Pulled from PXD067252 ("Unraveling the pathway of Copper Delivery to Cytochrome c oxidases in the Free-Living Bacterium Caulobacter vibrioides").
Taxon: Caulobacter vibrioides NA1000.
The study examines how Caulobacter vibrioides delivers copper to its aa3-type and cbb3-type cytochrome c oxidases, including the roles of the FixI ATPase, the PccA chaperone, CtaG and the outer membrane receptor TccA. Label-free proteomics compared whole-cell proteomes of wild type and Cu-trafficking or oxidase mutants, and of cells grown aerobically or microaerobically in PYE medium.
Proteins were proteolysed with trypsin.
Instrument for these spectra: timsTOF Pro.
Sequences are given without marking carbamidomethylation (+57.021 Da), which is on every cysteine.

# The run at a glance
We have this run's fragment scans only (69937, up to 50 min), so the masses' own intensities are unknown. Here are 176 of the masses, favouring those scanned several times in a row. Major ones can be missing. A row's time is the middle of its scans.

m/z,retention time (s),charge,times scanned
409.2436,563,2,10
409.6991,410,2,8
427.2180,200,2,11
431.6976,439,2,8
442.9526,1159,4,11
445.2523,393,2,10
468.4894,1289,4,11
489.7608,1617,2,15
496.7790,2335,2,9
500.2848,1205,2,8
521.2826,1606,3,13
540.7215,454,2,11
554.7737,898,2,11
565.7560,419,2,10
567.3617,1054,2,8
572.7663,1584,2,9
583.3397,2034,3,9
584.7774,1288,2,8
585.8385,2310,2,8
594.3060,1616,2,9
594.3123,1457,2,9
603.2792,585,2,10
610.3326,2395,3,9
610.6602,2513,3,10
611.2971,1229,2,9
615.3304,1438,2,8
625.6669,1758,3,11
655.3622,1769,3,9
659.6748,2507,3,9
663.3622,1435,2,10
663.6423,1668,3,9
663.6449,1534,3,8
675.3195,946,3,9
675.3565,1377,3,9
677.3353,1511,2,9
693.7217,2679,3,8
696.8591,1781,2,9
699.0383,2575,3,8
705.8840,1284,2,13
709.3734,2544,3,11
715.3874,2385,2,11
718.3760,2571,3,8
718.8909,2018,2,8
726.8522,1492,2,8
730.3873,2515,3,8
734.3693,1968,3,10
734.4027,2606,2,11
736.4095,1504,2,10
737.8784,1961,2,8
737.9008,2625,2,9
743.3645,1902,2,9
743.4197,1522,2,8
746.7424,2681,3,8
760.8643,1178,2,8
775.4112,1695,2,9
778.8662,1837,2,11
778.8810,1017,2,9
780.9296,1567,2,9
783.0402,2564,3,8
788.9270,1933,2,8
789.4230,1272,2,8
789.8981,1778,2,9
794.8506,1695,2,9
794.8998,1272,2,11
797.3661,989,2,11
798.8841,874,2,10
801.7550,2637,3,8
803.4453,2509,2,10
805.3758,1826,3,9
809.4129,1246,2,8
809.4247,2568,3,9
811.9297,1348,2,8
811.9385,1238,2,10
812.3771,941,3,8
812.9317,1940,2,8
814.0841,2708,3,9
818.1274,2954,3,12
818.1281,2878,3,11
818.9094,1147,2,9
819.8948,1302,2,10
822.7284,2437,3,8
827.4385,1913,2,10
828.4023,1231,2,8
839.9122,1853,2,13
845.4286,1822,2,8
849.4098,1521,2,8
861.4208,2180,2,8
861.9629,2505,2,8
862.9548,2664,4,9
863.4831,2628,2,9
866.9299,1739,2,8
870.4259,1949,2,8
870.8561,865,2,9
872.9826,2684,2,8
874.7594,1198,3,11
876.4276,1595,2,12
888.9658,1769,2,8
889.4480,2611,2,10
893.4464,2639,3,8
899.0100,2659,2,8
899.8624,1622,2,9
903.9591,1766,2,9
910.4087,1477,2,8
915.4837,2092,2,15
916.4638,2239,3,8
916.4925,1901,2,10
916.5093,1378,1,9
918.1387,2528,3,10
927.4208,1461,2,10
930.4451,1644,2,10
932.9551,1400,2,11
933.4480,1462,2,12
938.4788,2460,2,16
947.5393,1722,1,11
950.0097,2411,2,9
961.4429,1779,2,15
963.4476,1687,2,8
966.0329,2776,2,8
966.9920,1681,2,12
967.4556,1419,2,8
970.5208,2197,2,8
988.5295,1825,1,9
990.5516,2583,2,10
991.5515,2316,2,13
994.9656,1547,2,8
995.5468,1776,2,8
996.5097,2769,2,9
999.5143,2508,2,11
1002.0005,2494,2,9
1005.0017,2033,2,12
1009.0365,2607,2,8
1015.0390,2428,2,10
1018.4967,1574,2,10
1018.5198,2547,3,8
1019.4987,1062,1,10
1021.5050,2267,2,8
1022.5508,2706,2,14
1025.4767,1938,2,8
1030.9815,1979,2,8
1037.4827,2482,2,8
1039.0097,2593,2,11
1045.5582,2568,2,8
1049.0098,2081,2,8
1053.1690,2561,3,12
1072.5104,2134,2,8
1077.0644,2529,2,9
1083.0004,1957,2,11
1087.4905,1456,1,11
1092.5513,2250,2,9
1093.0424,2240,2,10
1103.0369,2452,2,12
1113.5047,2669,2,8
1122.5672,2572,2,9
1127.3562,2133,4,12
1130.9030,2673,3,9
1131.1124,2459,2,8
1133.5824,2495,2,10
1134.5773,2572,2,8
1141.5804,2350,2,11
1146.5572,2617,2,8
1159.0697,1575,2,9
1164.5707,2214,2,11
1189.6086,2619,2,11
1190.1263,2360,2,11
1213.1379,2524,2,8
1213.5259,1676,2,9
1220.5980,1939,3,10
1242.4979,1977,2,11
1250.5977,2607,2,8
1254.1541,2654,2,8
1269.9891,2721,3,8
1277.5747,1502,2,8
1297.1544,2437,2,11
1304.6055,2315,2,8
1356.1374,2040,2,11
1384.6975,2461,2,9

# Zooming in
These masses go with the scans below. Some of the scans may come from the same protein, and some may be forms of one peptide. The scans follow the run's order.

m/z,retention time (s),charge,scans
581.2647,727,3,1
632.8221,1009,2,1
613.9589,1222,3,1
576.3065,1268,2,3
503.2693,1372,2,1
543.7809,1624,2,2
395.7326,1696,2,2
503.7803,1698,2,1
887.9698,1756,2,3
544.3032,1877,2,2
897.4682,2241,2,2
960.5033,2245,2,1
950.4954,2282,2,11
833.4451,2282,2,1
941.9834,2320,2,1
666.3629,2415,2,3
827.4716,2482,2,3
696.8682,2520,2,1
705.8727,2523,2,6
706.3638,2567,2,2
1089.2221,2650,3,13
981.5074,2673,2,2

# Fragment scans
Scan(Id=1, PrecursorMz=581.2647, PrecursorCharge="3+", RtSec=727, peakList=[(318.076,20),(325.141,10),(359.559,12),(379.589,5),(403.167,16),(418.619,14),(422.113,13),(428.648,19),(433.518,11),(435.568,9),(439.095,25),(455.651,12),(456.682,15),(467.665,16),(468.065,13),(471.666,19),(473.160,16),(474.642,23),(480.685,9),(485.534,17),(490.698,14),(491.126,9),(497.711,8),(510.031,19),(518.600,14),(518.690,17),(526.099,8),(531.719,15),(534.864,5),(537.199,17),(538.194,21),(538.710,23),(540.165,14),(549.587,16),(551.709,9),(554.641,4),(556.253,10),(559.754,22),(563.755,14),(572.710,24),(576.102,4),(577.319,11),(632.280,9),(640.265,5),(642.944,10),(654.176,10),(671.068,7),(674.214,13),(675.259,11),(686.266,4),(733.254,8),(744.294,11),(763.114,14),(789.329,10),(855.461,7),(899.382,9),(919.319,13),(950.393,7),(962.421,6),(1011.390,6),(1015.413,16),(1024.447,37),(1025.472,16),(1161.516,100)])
What it could be: unassigned

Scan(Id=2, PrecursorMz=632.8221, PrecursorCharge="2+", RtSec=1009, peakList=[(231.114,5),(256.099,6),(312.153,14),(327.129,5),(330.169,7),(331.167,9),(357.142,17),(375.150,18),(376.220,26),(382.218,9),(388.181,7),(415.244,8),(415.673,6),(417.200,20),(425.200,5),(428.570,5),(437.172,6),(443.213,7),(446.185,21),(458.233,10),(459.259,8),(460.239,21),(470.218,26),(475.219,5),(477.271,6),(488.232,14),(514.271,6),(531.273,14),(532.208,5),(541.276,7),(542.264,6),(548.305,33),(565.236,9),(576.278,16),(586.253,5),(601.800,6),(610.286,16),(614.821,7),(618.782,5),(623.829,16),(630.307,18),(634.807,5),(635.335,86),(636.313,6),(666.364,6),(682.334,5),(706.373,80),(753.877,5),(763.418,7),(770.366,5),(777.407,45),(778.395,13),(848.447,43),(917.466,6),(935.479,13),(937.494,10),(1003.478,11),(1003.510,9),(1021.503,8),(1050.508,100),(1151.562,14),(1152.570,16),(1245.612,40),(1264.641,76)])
What it could be:
- ITDSAAASATTAGK [99%]
Protein: S-layer protein (rsaA, P35828)
Peak identities: 312.153 b3-H2O, 330.169 b3, 375.150 internal-TDSA, 376.220 y4, 417.200 b4, 459.259 y5-H2O, 460.239 y5-NH3, 470.218 b5-H2O, 477.271 y5, 488.232 b5, 531.273 y6-NH3, 548.305 y6, 576.278 y13²⁺, 623.829 p-H2O²⁺, 630.307 b7, 635.335 y7, 706.373 y8, 770.366 b9-H2O, 777.407 y9, 848.447 y10, 917.466 y11-H2O, 935.479 y11, 1050.508 y12, 1151.562 y13, 1152.570 y13 isotope, 1264.641 p

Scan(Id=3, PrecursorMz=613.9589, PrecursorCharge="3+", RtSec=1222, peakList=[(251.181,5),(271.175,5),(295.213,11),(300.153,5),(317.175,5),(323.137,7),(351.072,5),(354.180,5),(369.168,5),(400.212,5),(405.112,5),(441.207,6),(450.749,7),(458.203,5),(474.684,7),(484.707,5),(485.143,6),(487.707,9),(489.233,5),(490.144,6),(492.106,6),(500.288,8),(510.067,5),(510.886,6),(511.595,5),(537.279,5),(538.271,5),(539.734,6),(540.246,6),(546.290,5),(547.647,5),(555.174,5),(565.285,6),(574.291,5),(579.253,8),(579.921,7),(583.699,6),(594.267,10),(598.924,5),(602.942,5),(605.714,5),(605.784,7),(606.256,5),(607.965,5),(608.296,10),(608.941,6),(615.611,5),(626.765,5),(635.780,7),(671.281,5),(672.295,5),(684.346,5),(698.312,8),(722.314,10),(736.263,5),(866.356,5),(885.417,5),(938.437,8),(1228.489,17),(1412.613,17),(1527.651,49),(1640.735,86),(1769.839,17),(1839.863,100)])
What it could be:
- AKLDAAGHYDDHEIER [90%]
Protein: Type I restriction-modification system restriction subunit (CCNA_00659, A0A0H3C5A5)
Peak identities: 295.213 b3-H2O, 546.290 y4, 635.780 y10²⁺, 1412.613 y12, 1527.651 y13, 1640.735 y14, 1839.863 p

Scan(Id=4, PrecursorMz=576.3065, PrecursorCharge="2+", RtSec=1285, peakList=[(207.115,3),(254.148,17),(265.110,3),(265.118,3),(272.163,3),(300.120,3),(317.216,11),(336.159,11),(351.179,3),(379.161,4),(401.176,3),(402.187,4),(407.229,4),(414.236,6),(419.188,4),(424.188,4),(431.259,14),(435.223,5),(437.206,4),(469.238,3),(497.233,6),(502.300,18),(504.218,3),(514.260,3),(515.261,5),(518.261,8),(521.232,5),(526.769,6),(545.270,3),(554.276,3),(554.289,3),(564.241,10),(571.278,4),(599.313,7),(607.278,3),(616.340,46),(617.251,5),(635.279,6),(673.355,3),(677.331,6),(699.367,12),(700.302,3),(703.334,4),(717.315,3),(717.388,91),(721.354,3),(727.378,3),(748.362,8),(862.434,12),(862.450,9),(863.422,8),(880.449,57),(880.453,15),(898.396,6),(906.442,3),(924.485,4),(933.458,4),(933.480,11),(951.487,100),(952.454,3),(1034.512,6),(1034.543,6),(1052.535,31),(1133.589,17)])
What it could be:
- VTAYTNANLGK [99%]
Protein: S-layer protein (rsaA, P35828)
Peak identities: 254.148 b3-H2O, 265.118 internal-YT, 272.163 b3, 317.216 y3, 379.161 internal-YTN, 401.176 internal-TNAN, 407.229 a4, 414.236 y4-NH3, 431.259 y4, 435.223 b4, 437.206 internal-TAYT, 502.300 y5, 518.261 b5-H2O, 526.769 y10²⁺, 599.313 y6-NH3, 616.340 y6, 699.367 y7-H2O, 703.334 b7-H2O, 717.388 y7, 721.354 b7, 862.434 y8-H2O, 863.422 y8-NH3, 880.453 y8, 933.480 y9-H2O, 951.487 y9, 1034.512 y10-H2O, 1052.535 y10

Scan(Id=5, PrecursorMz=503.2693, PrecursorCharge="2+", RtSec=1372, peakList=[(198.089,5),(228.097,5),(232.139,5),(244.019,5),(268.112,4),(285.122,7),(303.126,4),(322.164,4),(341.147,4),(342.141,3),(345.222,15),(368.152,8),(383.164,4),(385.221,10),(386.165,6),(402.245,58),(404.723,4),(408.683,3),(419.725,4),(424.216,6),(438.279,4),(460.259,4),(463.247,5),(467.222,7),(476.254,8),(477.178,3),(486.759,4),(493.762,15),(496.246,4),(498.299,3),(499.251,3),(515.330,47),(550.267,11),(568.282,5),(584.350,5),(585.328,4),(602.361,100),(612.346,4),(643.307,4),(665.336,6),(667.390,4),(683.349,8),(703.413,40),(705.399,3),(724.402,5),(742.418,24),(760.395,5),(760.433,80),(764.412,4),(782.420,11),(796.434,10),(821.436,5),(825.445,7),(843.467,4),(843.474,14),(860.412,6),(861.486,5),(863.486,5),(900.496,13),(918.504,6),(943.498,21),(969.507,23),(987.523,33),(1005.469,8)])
What it could be:
- SGTGTSLGIGR [99%]
Protein: S-layer protein (rsaA, P35828)
Peak identities: 228.097 b3-H2O, 232.139 y2, 285.122 b4-H2O, 303.126 b4, 345.222 y3, 385.221 y4-NH3, 386.165 b5-H2O, 402.245 y4, 498.299 y5-NH3, 515.330 y5, 584.350 y6-H2O, 585.328 y6-NH3, 602.361 y6, 643.307 b8-H2O, 703.413 y7, 742.418 y8-H2O, 760.433 y8, 843.467 y9-H2O, 861.486 y9, 900.496 y10-H2O, 918.504 y10

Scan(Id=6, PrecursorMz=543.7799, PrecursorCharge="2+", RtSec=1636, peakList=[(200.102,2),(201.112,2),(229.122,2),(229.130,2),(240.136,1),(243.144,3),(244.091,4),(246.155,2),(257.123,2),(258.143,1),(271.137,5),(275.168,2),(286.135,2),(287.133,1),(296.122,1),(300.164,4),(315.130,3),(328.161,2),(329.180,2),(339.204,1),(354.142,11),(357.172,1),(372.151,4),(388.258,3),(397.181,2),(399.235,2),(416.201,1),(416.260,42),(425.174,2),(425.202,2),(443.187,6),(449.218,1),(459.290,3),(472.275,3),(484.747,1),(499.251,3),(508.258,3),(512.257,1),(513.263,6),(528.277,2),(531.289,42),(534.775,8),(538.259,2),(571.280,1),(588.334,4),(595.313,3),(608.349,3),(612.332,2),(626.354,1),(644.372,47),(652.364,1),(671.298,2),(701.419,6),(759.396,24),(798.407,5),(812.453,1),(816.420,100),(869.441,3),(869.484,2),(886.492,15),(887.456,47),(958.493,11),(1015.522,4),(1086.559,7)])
What it could be:
- AGAAGDLDGLAR [99%]
Protein: Aspartate-semialdehyde dehydrogenase (asd, A0A0H3CDS9)
Peak identities: 200.102 b3, 229.130 y2-NH3, 243.144 a4, 244.091 internal-AGD, 246.155 y2, 257.123 internal-GAAG, 271.137 b4, 300.164 a5, 315.130 internal-AAGD, 328.161 b5, 399.235 y4-NH3, 416.260 y4, 425.174 b6-H2O, 443.187 b6, 499.251 y11-H2O²⁺, 508.258 y11²⁺, 531.289 y5, 534.775 p-H2O²⁺, 538.259 b7-H2O, 626.354 y6-H2O, 644.372 y6, 671.298 b8, 759.396 y7, 798.407 y8-H2O, 816.420 y8, 869.441 y9-H2O, 887.456 y9, 958.493 y10, 1015.522 y11
Looks chimeric with: TVGQLEALQK [z=2] - 258.143 b3, 275.168 y2, 459.290 y4, 588.334 y5, 701.419 y6, 812.453 b8, 886.492 y8

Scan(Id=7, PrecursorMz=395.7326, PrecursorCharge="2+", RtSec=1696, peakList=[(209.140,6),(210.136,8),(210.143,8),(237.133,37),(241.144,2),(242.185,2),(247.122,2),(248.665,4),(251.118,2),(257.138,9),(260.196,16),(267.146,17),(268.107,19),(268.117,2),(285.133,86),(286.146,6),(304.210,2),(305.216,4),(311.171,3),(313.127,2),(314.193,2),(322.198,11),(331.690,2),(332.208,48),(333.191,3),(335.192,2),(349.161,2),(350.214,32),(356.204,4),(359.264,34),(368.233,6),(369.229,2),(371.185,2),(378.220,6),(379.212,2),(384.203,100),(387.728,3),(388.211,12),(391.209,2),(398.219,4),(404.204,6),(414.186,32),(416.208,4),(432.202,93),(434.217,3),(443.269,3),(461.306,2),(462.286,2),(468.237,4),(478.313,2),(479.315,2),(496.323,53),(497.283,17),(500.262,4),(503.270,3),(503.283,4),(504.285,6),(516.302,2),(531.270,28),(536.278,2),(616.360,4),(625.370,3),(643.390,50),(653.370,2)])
What it could be: none found

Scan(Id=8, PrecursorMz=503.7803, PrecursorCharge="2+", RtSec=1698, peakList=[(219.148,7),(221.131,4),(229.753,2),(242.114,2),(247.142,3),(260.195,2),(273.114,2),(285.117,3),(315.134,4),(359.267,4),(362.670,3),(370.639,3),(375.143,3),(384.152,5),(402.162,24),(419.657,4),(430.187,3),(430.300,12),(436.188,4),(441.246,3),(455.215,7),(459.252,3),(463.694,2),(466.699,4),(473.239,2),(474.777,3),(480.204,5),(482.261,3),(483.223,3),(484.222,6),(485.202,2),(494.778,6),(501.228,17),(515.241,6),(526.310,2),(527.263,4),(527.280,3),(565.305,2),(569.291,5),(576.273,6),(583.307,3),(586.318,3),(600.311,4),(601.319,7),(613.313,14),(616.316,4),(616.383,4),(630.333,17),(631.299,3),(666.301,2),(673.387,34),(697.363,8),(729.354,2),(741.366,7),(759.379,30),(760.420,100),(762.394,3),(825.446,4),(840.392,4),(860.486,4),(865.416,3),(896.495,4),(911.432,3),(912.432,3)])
What it could be:
- FVSGADAVIK [98%]
Protein: S-layer protein (rsaA, P35828)
Peak identities: 219.148 a2, 247.142 b2, 260.195 y2, 359.267 y3, 430.300 y4, 494.778 p-H2O²⁺, 673.387 y7, 729.354 b8-H2O, 760.420 y8

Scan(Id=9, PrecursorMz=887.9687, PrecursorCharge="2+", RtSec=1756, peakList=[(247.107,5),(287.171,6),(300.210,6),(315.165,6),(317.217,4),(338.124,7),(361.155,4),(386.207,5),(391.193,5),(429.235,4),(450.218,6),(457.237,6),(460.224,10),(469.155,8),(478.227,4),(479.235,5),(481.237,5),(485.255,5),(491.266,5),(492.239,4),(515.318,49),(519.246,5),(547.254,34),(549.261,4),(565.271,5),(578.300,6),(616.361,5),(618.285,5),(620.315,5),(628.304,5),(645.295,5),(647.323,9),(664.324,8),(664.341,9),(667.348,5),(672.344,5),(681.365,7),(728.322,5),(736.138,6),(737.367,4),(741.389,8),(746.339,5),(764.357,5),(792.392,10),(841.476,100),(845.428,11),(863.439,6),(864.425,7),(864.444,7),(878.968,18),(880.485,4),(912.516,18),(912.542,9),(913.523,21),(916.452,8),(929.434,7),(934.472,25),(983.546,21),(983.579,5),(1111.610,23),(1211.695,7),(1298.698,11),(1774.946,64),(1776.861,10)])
What it could be:
- AGVSYSVQAAPAGTPTAVK [99%]
Protein: Transporter, major facilitator superfamily (CCNA_01031, A0A0H3C6B2)
Peak identities: 287.171 a4, 315.165 b4, 317.217 y3, 460.224 b5-H2O, 478.227 b5, 515.318 y5, 547.254 b6-H2O, 565.271 b6, 616.361 y6, 664.324 b7, 792.392 b8, 841.476 y9, 845.428 b9-H2O, 863.439 b9, 878.968 p-H2O²⁺, 912.516 y10, 913.523 y10 isotope, 916.452 b10-H2O, 934.472 b10, 983.546 y11, 1111.610 y12

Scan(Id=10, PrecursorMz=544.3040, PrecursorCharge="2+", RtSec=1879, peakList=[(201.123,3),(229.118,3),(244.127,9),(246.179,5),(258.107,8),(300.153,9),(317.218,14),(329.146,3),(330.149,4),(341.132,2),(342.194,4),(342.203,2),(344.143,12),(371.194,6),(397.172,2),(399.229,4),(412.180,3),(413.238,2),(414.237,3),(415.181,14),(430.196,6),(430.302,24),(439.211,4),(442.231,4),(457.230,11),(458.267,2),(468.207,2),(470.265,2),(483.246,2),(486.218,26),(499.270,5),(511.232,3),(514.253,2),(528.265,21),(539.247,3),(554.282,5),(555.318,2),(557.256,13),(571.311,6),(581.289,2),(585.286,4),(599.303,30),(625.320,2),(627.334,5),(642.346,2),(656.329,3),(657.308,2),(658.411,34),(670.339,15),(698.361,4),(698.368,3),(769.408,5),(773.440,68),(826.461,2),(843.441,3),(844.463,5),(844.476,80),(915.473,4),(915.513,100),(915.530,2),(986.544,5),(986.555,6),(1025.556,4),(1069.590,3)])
What it could be:
- TAAADIDLAVK [99%]
Protein: S-layer protein (rsaA, P35828)
Peak identities: 201.123 internal-DI-CO, 229.118 internal-DI, 244.127 b3, 246.179 y2, 258.107 internal-AAD, 300.153 internal-ADI, 317.218 y3, 329.146 internal-AAAD, 342.203 internal-IDL, 344.143 internal-DID, 371.194 internal-AADI, 412.180 b5-H2O, 413.238 internal-IDLA, 415.181 internal-ADID, 430.196 b5, 430.302 y4, 457.230 internal-DIDL, 658.411 y6, 773.440 y7, 826.461 y8-H2O, 844.476 y8, 915.513 y9, 986.555 y10

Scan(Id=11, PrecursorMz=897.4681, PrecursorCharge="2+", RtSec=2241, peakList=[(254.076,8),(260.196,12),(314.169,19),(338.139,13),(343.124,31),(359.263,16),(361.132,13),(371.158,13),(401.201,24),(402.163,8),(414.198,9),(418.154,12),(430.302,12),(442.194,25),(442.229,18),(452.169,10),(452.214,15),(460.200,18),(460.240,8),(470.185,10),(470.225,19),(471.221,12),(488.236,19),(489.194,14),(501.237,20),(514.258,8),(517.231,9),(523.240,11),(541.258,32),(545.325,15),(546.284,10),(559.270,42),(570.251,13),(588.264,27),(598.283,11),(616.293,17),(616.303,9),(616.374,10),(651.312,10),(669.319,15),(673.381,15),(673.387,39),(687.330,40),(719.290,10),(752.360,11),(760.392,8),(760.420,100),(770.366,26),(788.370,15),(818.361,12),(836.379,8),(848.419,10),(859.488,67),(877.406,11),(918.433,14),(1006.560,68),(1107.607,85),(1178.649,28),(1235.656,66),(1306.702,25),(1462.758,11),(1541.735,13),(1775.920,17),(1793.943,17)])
Relative to scan 8, this peptide measures about 787.38 Da heavier. Shared peaks include that scan's y2, y3, y4, y7 and y8.
What it could be:
- VVDSSAGATFVSGADAVIK [99%]
Protein: S-layer protein (rsaA, P35828)
Peak identities: 260.196 y2, 314.169 b3, 359.263 y3, 361.132 internal-DSSA, 401.201 b4, 430.302 y4, 460.240 a5, 470.225 b5-H2O, 488.236 b5, 541.258 b6-H2O, 545.325 y5, 559.270 b6, 598.283 b7-H2O, 616.293 b7, 616.374 y6, 669.319 b8-H2O, 673.387 y7, 687.330 b8, 760.420 y8, 770.366 b9-H2O, 788.370 b9, 859.488 y9, 1006.560 y10, 1107.607 y11, 1178.649 y12, 1235.656 y13, 1306.702 y14, 1462.758 y16-H2O

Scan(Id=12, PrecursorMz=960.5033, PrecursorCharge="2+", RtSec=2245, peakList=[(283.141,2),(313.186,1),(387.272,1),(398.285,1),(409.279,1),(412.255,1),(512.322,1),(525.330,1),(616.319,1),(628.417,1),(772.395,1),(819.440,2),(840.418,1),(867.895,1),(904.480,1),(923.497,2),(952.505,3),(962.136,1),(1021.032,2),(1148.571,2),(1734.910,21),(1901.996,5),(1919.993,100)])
What it could be:
- ANPPHVGVVGATGLVGGMMR [60%]
Protein: Aspartate-semialdehyde dehydrogenase (asd, A0A0H3CDS9), if the peptide is right
Peak identities: 283.141 b3, 616.319 b6, 772.395 b8, 819.440 y17²⁺, 1148.571 y12, 1734.910 y18, 1919.993 p

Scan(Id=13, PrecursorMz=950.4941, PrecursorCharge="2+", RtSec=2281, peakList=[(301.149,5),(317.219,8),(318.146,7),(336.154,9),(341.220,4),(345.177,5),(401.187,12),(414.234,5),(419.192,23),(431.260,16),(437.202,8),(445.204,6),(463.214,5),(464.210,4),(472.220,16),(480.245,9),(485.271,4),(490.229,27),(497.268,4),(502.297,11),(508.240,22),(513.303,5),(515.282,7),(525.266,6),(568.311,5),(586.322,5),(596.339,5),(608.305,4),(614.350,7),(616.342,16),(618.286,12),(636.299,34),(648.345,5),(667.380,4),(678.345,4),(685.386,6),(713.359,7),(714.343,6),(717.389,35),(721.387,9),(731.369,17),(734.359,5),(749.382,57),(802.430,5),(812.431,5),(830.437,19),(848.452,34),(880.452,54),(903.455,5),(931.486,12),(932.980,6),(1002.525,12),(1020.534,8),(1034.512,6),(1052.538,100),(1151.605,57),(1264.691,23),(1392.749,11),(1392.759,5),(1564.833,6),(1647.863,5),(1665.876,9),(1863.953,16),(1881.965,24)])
Compared with scan 4, this peptide measures about 748.38 Da heavier. Shared peaks include scan 4's y3, y4, y5, y6, y7, y8 and y10. Shifted by that mass: scan 4's b3 to 1020.534 (b10 here).
What it could be:
- AYTTAQLVTAYTNANLGK [99%]
Protein: S-layer protein (rsaA, P35828)
Peak identities: 301.149 internal-TAQ, 317.219 y3, 318.146 b3-H2O, 336.154 b3, 341.220 internal-QLV, 414.234 y4-NH3, 419.192 b4-H2O, 431.260 y4, 437.202 b4, 480.245 a5, 485.271 y5-NH3, 490.229 b5-H2O, 502.297 y5, 508.240 b5, 608.305 a6, 616.342 y6, 618.286 b6-H2O, 636.299 b6, 717.389 y7, 721.387 a7, 731.369 b7-H2O, 749.382 b7, 830.437 b8-H2O, 848.452 b8, 880.452 y8, 931.486 b9-H2O, 1002.525 b10-H2O, 1020.534 b10, 1052.538 y10, 1151.605 y11, 1264.691 y12, 1392.749 y13, 1564.833 y15, 1647.863 y16-H2O, 1665.876 y16

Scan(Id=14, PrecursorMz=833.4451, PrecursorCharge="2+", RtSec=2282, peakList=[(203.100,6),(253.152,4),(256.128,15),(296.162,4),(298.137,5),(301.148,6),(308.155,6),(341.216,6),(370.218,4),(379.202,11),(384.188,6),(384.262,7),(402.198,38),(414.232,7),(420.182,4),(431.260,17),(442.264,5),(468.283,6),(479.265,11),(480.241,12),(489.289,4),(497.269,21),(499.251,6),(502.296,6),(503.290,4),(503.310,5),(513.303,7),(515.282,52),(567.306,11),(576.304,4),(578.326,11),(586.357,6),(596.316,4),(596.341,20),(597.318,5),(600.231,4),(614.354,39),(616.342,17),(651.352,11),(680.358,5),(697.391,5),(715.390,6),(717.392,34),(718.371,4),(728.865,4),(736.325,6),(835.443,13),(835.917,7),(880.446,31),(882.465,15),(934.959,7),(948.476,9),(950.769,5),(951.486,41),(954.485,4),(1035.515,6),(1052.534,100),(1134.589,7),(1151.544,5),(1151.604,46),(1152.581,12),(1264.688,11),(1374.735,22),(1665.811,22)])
Relative to scan 13, the neutral mass is about 234.10 Da lighter. The peaks in common include that scan's y4, y5, y6, y7, y8, y10, y11 and y12. Moved by the same mass: scan 13's b4 to 203.100 (b2 here), b6 to 402.198 (b4 here), b7 to 515.282 (b5 here), b8 to 614.354 (b6 here).
What it could be:
- TTAQLVTAYTNANLGK [99%]
Protein: S-layer protein (rsaA, P35828)
Peak identities: 203.100 b2, 256.128 b3-H2O, 301.148 internal-TAQ, 341.216 internal-QLV, 384.188 b4-H2O, 402.198 b4, 414.232 y4-NH3, 431.260 y4, 442.264 internal-QLVT, 497.269 b5-H2O, 502.296 y5, 515.282 b5, 567.306 y11-H2O²⁺, 576.304 y11²⁺, 586.357 a6, 596.341 b6-H2O, 597.318 b6-NH3, 614.354 b6, 616.342 y6, 697.391 b7-H2O, 715.390 b7, 717.392 y7, 880.446 y8, 951.486 y9, 1035.515 y10-NH3, 1052.534 y10, 1134.589 y11-NH3, 1151.604 y11, 1264.688 y12, 1374.735 y13-H2O

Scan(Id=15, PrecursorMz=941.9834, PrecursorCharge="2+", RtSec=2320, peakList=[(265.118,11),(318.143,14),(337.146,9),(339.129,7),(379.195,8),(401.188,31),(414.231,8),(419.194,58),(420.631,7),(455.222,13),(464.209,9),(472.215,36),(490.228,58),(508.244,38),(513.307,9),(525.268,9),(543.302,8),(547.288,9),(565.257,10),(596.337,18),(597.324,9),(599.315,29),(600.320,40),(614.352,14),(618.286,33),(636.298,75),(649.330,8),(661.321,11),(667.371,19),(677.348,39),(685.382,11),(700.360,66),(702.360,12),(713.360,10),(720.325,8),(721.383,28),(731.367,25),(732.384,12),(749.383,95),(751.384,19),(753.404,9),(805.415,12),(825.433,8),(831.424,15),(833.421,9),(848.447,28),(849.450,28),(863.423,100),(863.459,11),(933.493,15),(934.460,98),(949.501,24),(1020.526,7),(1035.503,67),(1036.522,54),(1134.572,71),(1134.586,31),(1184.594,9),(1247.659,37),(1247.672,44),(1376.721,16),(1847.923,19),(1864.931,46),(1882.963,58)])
What it could be:
- AYTTAQLVTAYTNAN[Ammonia-loss]LGK [45%]
- AYTTAQLVTAYTN[Ammonia-loss]ANLGK [25%]
The site of the modification is ambiguous.
Protein: S-layer protein (rsaA, P35828), if the peptide is right
Peak identities for the first candidate: 265.118 internal-YT, 318.143 b3-H2O, 414.231 y4, 419.194 b4-H2O, 490.228 b5-H2O, 508.244 b5, 599.315 y6, 618.286 b6-H2O, 636.298 b6, 700.360 y7, 721.383 a7, 731.367 b7-H2O, 749.383 b7, 831.424 b8-NH3, 848.447 b8, 849.450 b8 isotope, 863.423 y8, 934.460 y9, 949.501 b9, 1020.526 b10, 1035.503 y10, 1134.586 y11, 1247.659 y12

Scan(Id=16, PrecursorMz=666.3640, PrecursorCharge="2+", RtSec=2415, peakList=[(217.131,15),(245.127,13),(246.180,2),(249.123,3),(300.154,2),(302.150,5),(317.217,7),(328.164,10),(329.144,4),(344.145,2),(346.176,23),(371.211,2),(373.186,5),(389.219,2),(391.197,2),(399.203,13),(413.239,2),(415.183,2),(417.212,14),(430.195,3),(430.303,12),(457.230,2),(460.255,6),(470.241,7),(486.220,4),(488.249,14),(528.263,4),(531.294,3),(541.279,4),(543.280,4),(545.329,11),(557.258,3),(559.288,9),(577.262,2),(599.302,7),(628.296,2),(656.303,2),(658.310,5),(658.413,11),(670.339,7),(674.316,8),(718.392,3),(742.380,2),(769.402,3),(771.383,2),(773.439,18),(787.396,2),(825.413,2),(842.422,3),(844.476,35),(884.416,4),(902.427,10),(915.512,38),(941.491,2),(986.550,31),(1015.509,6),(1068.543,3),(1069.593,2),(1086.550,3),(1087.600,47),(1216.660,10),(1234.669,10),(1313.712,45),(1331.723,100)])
Against scan 10, this peptide measures about 244.12 Da heavier. Recurring here: scan 10's y2, y3, y4, y6, y7, y8, y9 and y10. Shifted by that mass: scan 10's b3 to 488.249 (b5 here), b5 to 674.316 (b7 here).
What it could be:
- PFTAAADIDLAVK [99%]
Protein: S-layer protein (rsaA, P35828)
Peak identities: 217.131 a2, 245.127 b2, 246.180 y2, 249.123 internal-FT, 300.154 internal-ADI, 317.217 y3, 328.164 b3-H2O, 329.144 internal-AAAD, 344.145 internal-DID, 346.176 b3, 389.219 a4, 391.197 internal-FTAA, 399.203 b4-H2O, 413.239 internal-IDLA, 415.183 internal-ADID, 417.212 b4, 430.303 y4, 457.230 internal-DIDL, 460.255 a5, 470.241 b5-H2O, 488.249 b5, 531.294 a6, 541.279 b6-H2O, 545.329 y5, 559.288 b6, 656.303 b7-H2O, 658.413 y6, 674.316 b7, 773.439 y7, 787.396 b8, 844.476 y8, 884.416 b9-H2O, 902.427 b9, 915.512 y9, 986.550 y10, 1015.509 b10, 1068.543 b11-H2O, 1069.593 y11-H2O, 1086.550 b11, 1087.600 y11, 1216.660 y12-H2O, 1234.669 y12, 1331.723 p

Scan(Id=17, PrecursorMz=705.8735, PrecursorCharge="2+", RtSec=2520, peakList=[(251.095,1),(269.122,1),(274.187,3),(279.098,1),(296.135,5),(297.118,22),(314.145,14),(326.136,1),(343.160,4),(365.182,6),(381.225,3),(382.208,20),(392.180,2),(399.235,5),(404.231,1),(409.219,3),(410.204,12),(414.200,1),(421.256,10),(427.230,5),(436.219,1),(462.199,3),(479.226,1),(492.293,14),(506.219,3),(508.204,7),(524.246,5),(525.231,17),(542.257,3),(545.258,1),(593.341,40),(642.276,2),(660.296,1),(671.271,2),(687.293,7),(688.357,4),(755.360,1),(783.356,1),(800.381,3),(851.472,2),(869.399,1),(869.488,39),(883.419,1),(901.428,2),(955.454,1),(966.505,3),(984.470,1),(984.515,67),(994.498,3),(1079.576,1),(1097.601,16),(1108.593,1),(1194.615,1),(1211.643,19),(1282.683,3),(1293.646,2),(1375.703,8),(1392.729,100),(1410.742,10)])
What it could be:
- QANIDYLTAFVR [99%]
Protein: S-layer protein (rsaA, P35828)
Peak identities: 274.187 y2, 279.098 internal-DY, 296.135 b3-H2O, 297.118 b3-NH3, 314.145 b3, 343.160 internal-NID, 392.180 internal-IDY, 399.235 a4, 404.231 y3-NH3, 409.219 b4-H2O, 410.204 b4-NH3, 414.200 internal-ANID, 421.256 y3, 427.230 b4, 492.293 y4, 524.246 b5-H2O, 525.231 b5-NH3, 542.257 b5, 593.341 y5, 851.472 y7-H2O, 869.488 y7, 966.505 y8-H2O, 984.515 y8, 1097.601 y9, 1194.615 y10-NH3, 1211.643 y10, 1282.683 y11, 1410.742 p

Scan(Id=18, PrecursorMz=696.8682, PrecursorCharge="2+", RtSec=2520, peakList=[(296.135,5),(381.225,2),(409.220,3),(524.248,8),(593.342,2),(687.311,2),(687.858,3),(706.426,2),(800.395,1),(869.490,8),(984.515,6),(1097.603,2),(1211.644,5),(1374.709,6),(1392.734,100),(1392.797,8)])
What it could be: not identified

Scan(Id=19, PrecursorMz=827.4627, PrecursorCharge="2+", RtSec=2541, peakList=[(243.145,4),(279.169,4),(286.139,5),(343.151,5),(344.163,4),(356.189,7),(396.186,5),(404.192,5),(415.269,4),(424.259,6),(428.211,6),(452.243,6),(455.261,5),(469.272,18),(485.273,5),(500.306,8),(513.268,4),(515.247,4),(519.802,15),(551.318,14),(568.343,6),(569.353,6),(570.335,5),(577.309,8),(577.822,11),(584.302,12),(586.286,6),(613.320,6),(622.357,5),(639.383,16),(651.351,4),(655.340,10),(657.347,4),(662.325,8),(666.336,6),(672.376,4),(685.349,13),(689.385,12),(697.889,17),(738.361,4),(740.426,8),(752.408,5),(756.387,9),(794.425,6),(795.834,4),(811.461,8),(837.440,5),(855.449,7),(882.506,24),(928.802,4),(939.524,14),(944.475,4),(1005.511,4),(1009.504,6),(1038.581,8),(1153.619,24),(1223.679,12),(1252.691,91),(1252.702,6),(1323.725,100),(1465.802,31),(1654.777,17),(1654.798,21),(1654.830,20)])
What it could be:
- IIGNAVATAAGVDVAAAVA [99%]
Protein: S-layer protein (rsaA, P35828)
Peak identities: 286.139 internal-DVA, 356.189 internal-IGNA, 452.243 b5-NH3, 469.272 b5, 551.318 b6-NH3, 568.343 b6, 622.357 b7-NH3, 639.383 b7, 740.426 b8, 794.425 b9-NH3, 811.461 b9, 882.506 b10, 939.524 b11, 1038.581 b12, 1153.619 b13, 1252.691 b14, 1323.725 b15, 1465.802 b17

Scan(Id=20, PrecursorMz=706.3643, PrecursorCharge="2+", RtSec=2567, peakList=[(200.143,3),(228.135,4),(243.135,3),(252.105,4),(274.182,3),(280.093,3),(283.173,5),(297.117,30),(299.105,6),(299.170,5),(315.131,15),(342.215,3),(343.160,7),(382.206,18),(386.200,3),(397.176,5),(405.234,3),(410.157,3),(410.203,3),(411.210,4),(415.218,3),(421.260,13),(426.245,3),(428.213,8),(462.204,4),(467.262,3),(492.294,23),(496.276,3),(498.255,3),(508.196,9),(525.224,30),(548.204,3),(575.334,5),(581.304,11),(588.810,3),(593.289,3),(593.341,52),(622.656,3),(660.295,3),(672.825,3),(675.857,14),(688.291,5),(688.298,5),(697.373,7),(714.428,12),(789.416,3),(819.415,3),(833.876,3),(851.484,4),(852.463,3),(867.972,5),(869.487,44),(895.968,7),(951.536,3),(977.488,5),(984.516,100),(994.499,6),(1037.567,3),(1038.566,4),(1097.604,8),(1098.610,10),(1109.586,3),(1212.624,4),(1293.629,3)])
Relative to scan 17, this peptide measures about 0.98 Da heavier. The peaks in common include scan 17's y3, y4, y5, y7, y8 and y9. Shifted by that mass: that scan's b3 to 315.131, b4 to 428.213.
What it could be:
- Q[Deamidated]ANIDYLTAFVR [60%]
- QAN[Deamidated]IDYLTAFVR [35%]
The site of the modification is ambiguous.
Protein: S-layer protein (rsaA, P35828)
Peak identities for the first candidate: 228.135 internal-NI, 297.117 b3-H2O, 299.170 internal-ANI, 315.131 b3, 343.160 internal-NID, 410.203 b4-H2O, 421.260 y3, 426.245 y7-H2O²⁺, 428.213 b4, 492.294 y4, 525.224 b5-H2O, 575.334 y5-H2O, 593.341 y5, 688.291 b6-H2O, 851.484 y7-H2O, 852.463 y7-NH3, 869.487 y7, 984.516 y8, 1097.604 y9, 1098.610 y9 isotope

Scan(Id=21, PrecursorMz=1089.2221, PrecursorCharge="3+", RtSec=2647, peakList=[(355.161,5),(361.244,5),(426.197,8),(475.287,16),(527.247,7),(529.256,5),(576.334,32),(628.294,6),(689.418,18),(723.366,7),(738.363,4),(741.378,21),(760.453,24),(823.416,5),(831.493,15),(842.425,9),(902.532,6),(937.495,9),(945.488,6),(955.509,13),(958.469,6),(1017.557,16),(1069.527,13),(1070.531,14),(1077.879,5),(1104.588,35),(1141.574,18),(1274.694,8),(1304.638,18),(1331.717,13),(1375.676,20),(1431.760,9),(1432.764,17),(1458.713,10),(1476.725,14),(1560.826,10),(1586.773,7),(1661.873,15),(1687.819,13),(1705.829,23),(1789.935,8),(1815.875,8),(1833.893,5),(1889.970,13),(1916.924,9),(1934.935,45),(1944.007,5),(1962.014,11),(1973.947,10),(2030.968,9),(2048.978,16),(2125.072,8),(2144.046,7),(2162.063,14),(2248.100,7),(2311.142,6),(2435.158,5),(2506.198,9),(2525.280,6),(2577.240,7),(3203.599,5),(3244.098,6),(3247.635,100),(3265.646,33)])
What it could be:
- APDAATTLTLDAYATQTQTGGLSDAAALTNTLK [98%]
Protein: S-layer protein (rsaA, P35828)
Peak identities: 355.161 b4, 361.244 y3, 426.197 b5, 475.287 y4, 527.247 b6, 576.334 y5, 628.294 b7, 689.418 y6, 723.366 b8-H2O, 741.378 b8, 760.453 y7, 831.493 y8, 842.425 b9, 902.532 y9, 937.495 b10-H2O, 955.509 b10, 1017.557 y10, 1070.531 b11, 1104.588 y11, 1141.574 b12, 1274.694 y13, 1304.638 b13, 1331.717 y14, 1375.676 b14, 1432.764 y15, 1458.713 b15-H2O, 1476.725 b15, 1560.826 y16, 1586.773 b16-H2O, 1661.873 y17, 1687.819 b17-H2O, 1705.829 b17, 1789.935 y18, 1815.875 b18-H2O, 1833.893 b18, 1916.924 b19-H2O, 1934.935 b19, 1944.007 y20-H2O, 1962.014 y20, 1973.947 b20-H2O, 2030.968 b21-H2O, 2048.978 b21, 2125.072 y21, 2144.046 b22-H2O, 2162.063 b22, 2311.142 y23, 2435.158 b25, 2506.198 b26, 2525.280 y25, 2577.240 b27, 3265.646 p

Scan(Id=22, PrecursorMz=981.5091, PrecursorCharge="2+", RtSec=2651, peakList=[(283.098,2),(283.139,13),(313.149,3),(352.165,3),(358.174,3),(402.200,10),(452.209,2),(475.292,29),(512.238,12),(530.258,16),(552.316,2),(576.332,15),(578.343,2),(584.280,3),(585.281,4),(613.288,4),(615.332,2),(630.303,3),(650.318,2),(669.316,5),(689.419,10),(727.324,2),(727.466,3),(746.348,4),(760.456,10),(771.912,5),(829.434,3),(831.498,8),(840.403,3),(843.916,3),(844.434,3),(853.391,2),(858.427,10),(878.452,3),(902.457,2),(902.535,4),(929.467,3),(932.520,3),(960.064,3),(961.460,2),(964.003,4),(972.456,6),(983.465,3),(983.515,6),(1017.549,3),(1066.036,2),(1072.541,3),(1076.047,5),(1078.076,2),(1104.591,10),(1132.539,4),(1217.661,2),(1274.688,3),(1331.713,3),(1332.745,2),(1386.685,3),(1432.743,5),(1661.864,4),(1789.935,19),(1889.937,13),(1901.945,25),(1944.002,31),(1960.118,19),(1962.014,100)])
Against scan 21, this peptide measures about 1303.64 Da lighter. Shared peaks include scan 21's y9, y10, y11, y13, y14, y15, y17 and y18. Shifted by that mass: that scan's b18 to 530.258 (b5 here), b22 to 858.427 (b9 here).
What it could be:
- ATQTQTGGLSDAAALTNTLK [99%]
Protein: S-layer protein (rsaA, P35828)
Peak identities: 283.139 b3-H2O, 358.174 internal-QTQ, 402.200 b4, 475.292 y4, 512.238 b5-H2O, 530.258 b5, 576.332 y5, 613.288 b6-H2O, 689.419 y6, 727.324 b8-H2O, 760.456 y7, 771.912 y16-H2O²⁺, 831.498 y8, 858.427 b9, 902.535 y9, 1017.549 y10, 1104.591 y11, 1217.661 y12, 1274.688 y13, 1331.713 y14, 1386.685 b15, 1432.743 y15, 1661.864 y17, 1789.935 y18, 1962.014 p

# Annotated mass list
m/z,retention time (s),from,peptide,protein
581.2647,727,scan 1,unknown,-
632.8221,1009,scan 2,ITDSAAASATTAGK,rsaA
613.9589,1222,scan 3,AKLDAAGHYDDHEIER,Type I restriction-modification system restriction subunit (A0A0H3C5A5)
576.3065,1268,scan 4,VTAYTNANLGK,rsaA
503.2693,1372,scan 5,SGTGTSLGIGR,rsaA
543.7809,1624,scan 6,AGAAGDLDGLAR,asd
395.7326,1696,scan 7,unknown,-
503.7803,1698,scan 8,FVSGADAVIK,rsaA
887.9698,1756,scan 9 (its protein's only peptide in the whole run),AGVSYSVQAAPAGTPTAVK,"Transporter, major facilitator superfamily (A0A0H3C6B2) (rests on one peptide)"
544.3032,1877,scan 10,TAAADIDLAVK,rsaA
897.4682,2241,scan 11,VVDSSAGATFVSGADAVIK,rsaA
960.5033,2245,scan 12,ANPPHVGVVGATGLVGGMMR (uncertain),"asd, if the peptide is right"
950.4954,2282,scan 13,AYTTAQLVTAYTNANLGK,rsaA
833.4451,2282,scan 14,TTAQLVTAYTNANLGK,rsaA
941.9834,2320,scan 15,AYTTAQLVTAYTNAN[Ammonia-loss]LGK (only a guess),"rsaA, if the peptide is right"
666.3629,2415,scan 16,PFTAAADIDLAVK,rsaA
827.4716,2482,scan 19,IIGNAVATAAGVDVAAAVA,rsaA
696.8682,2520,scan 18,unknown,-
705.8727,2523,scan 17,QANIDYLTAFVR,rsaA
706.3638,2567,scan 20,Q[Deamidated]ANIDYLTAFVR (site uncertain),rsaA
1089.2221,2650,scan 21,APDAATTLTLDAYATQTQTGGLSDAAALTNTLK,rsaA
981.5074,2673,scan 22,ATQTQTGGLSDAAALTNTLK,rsaA

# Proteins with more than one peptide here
- Scans 2, 4, 5, 8, 10, 11, 13, 14, 16, 17, 19, 20, 21 and 22: 13 peptides of S-layer protein (rsaA, P35828). These scans cover residues 2-52, 143-161, 166-177, 181-193, 481-494, 519-529 and 988-1006 of its 1026 residues. Scan 15 may belong here too.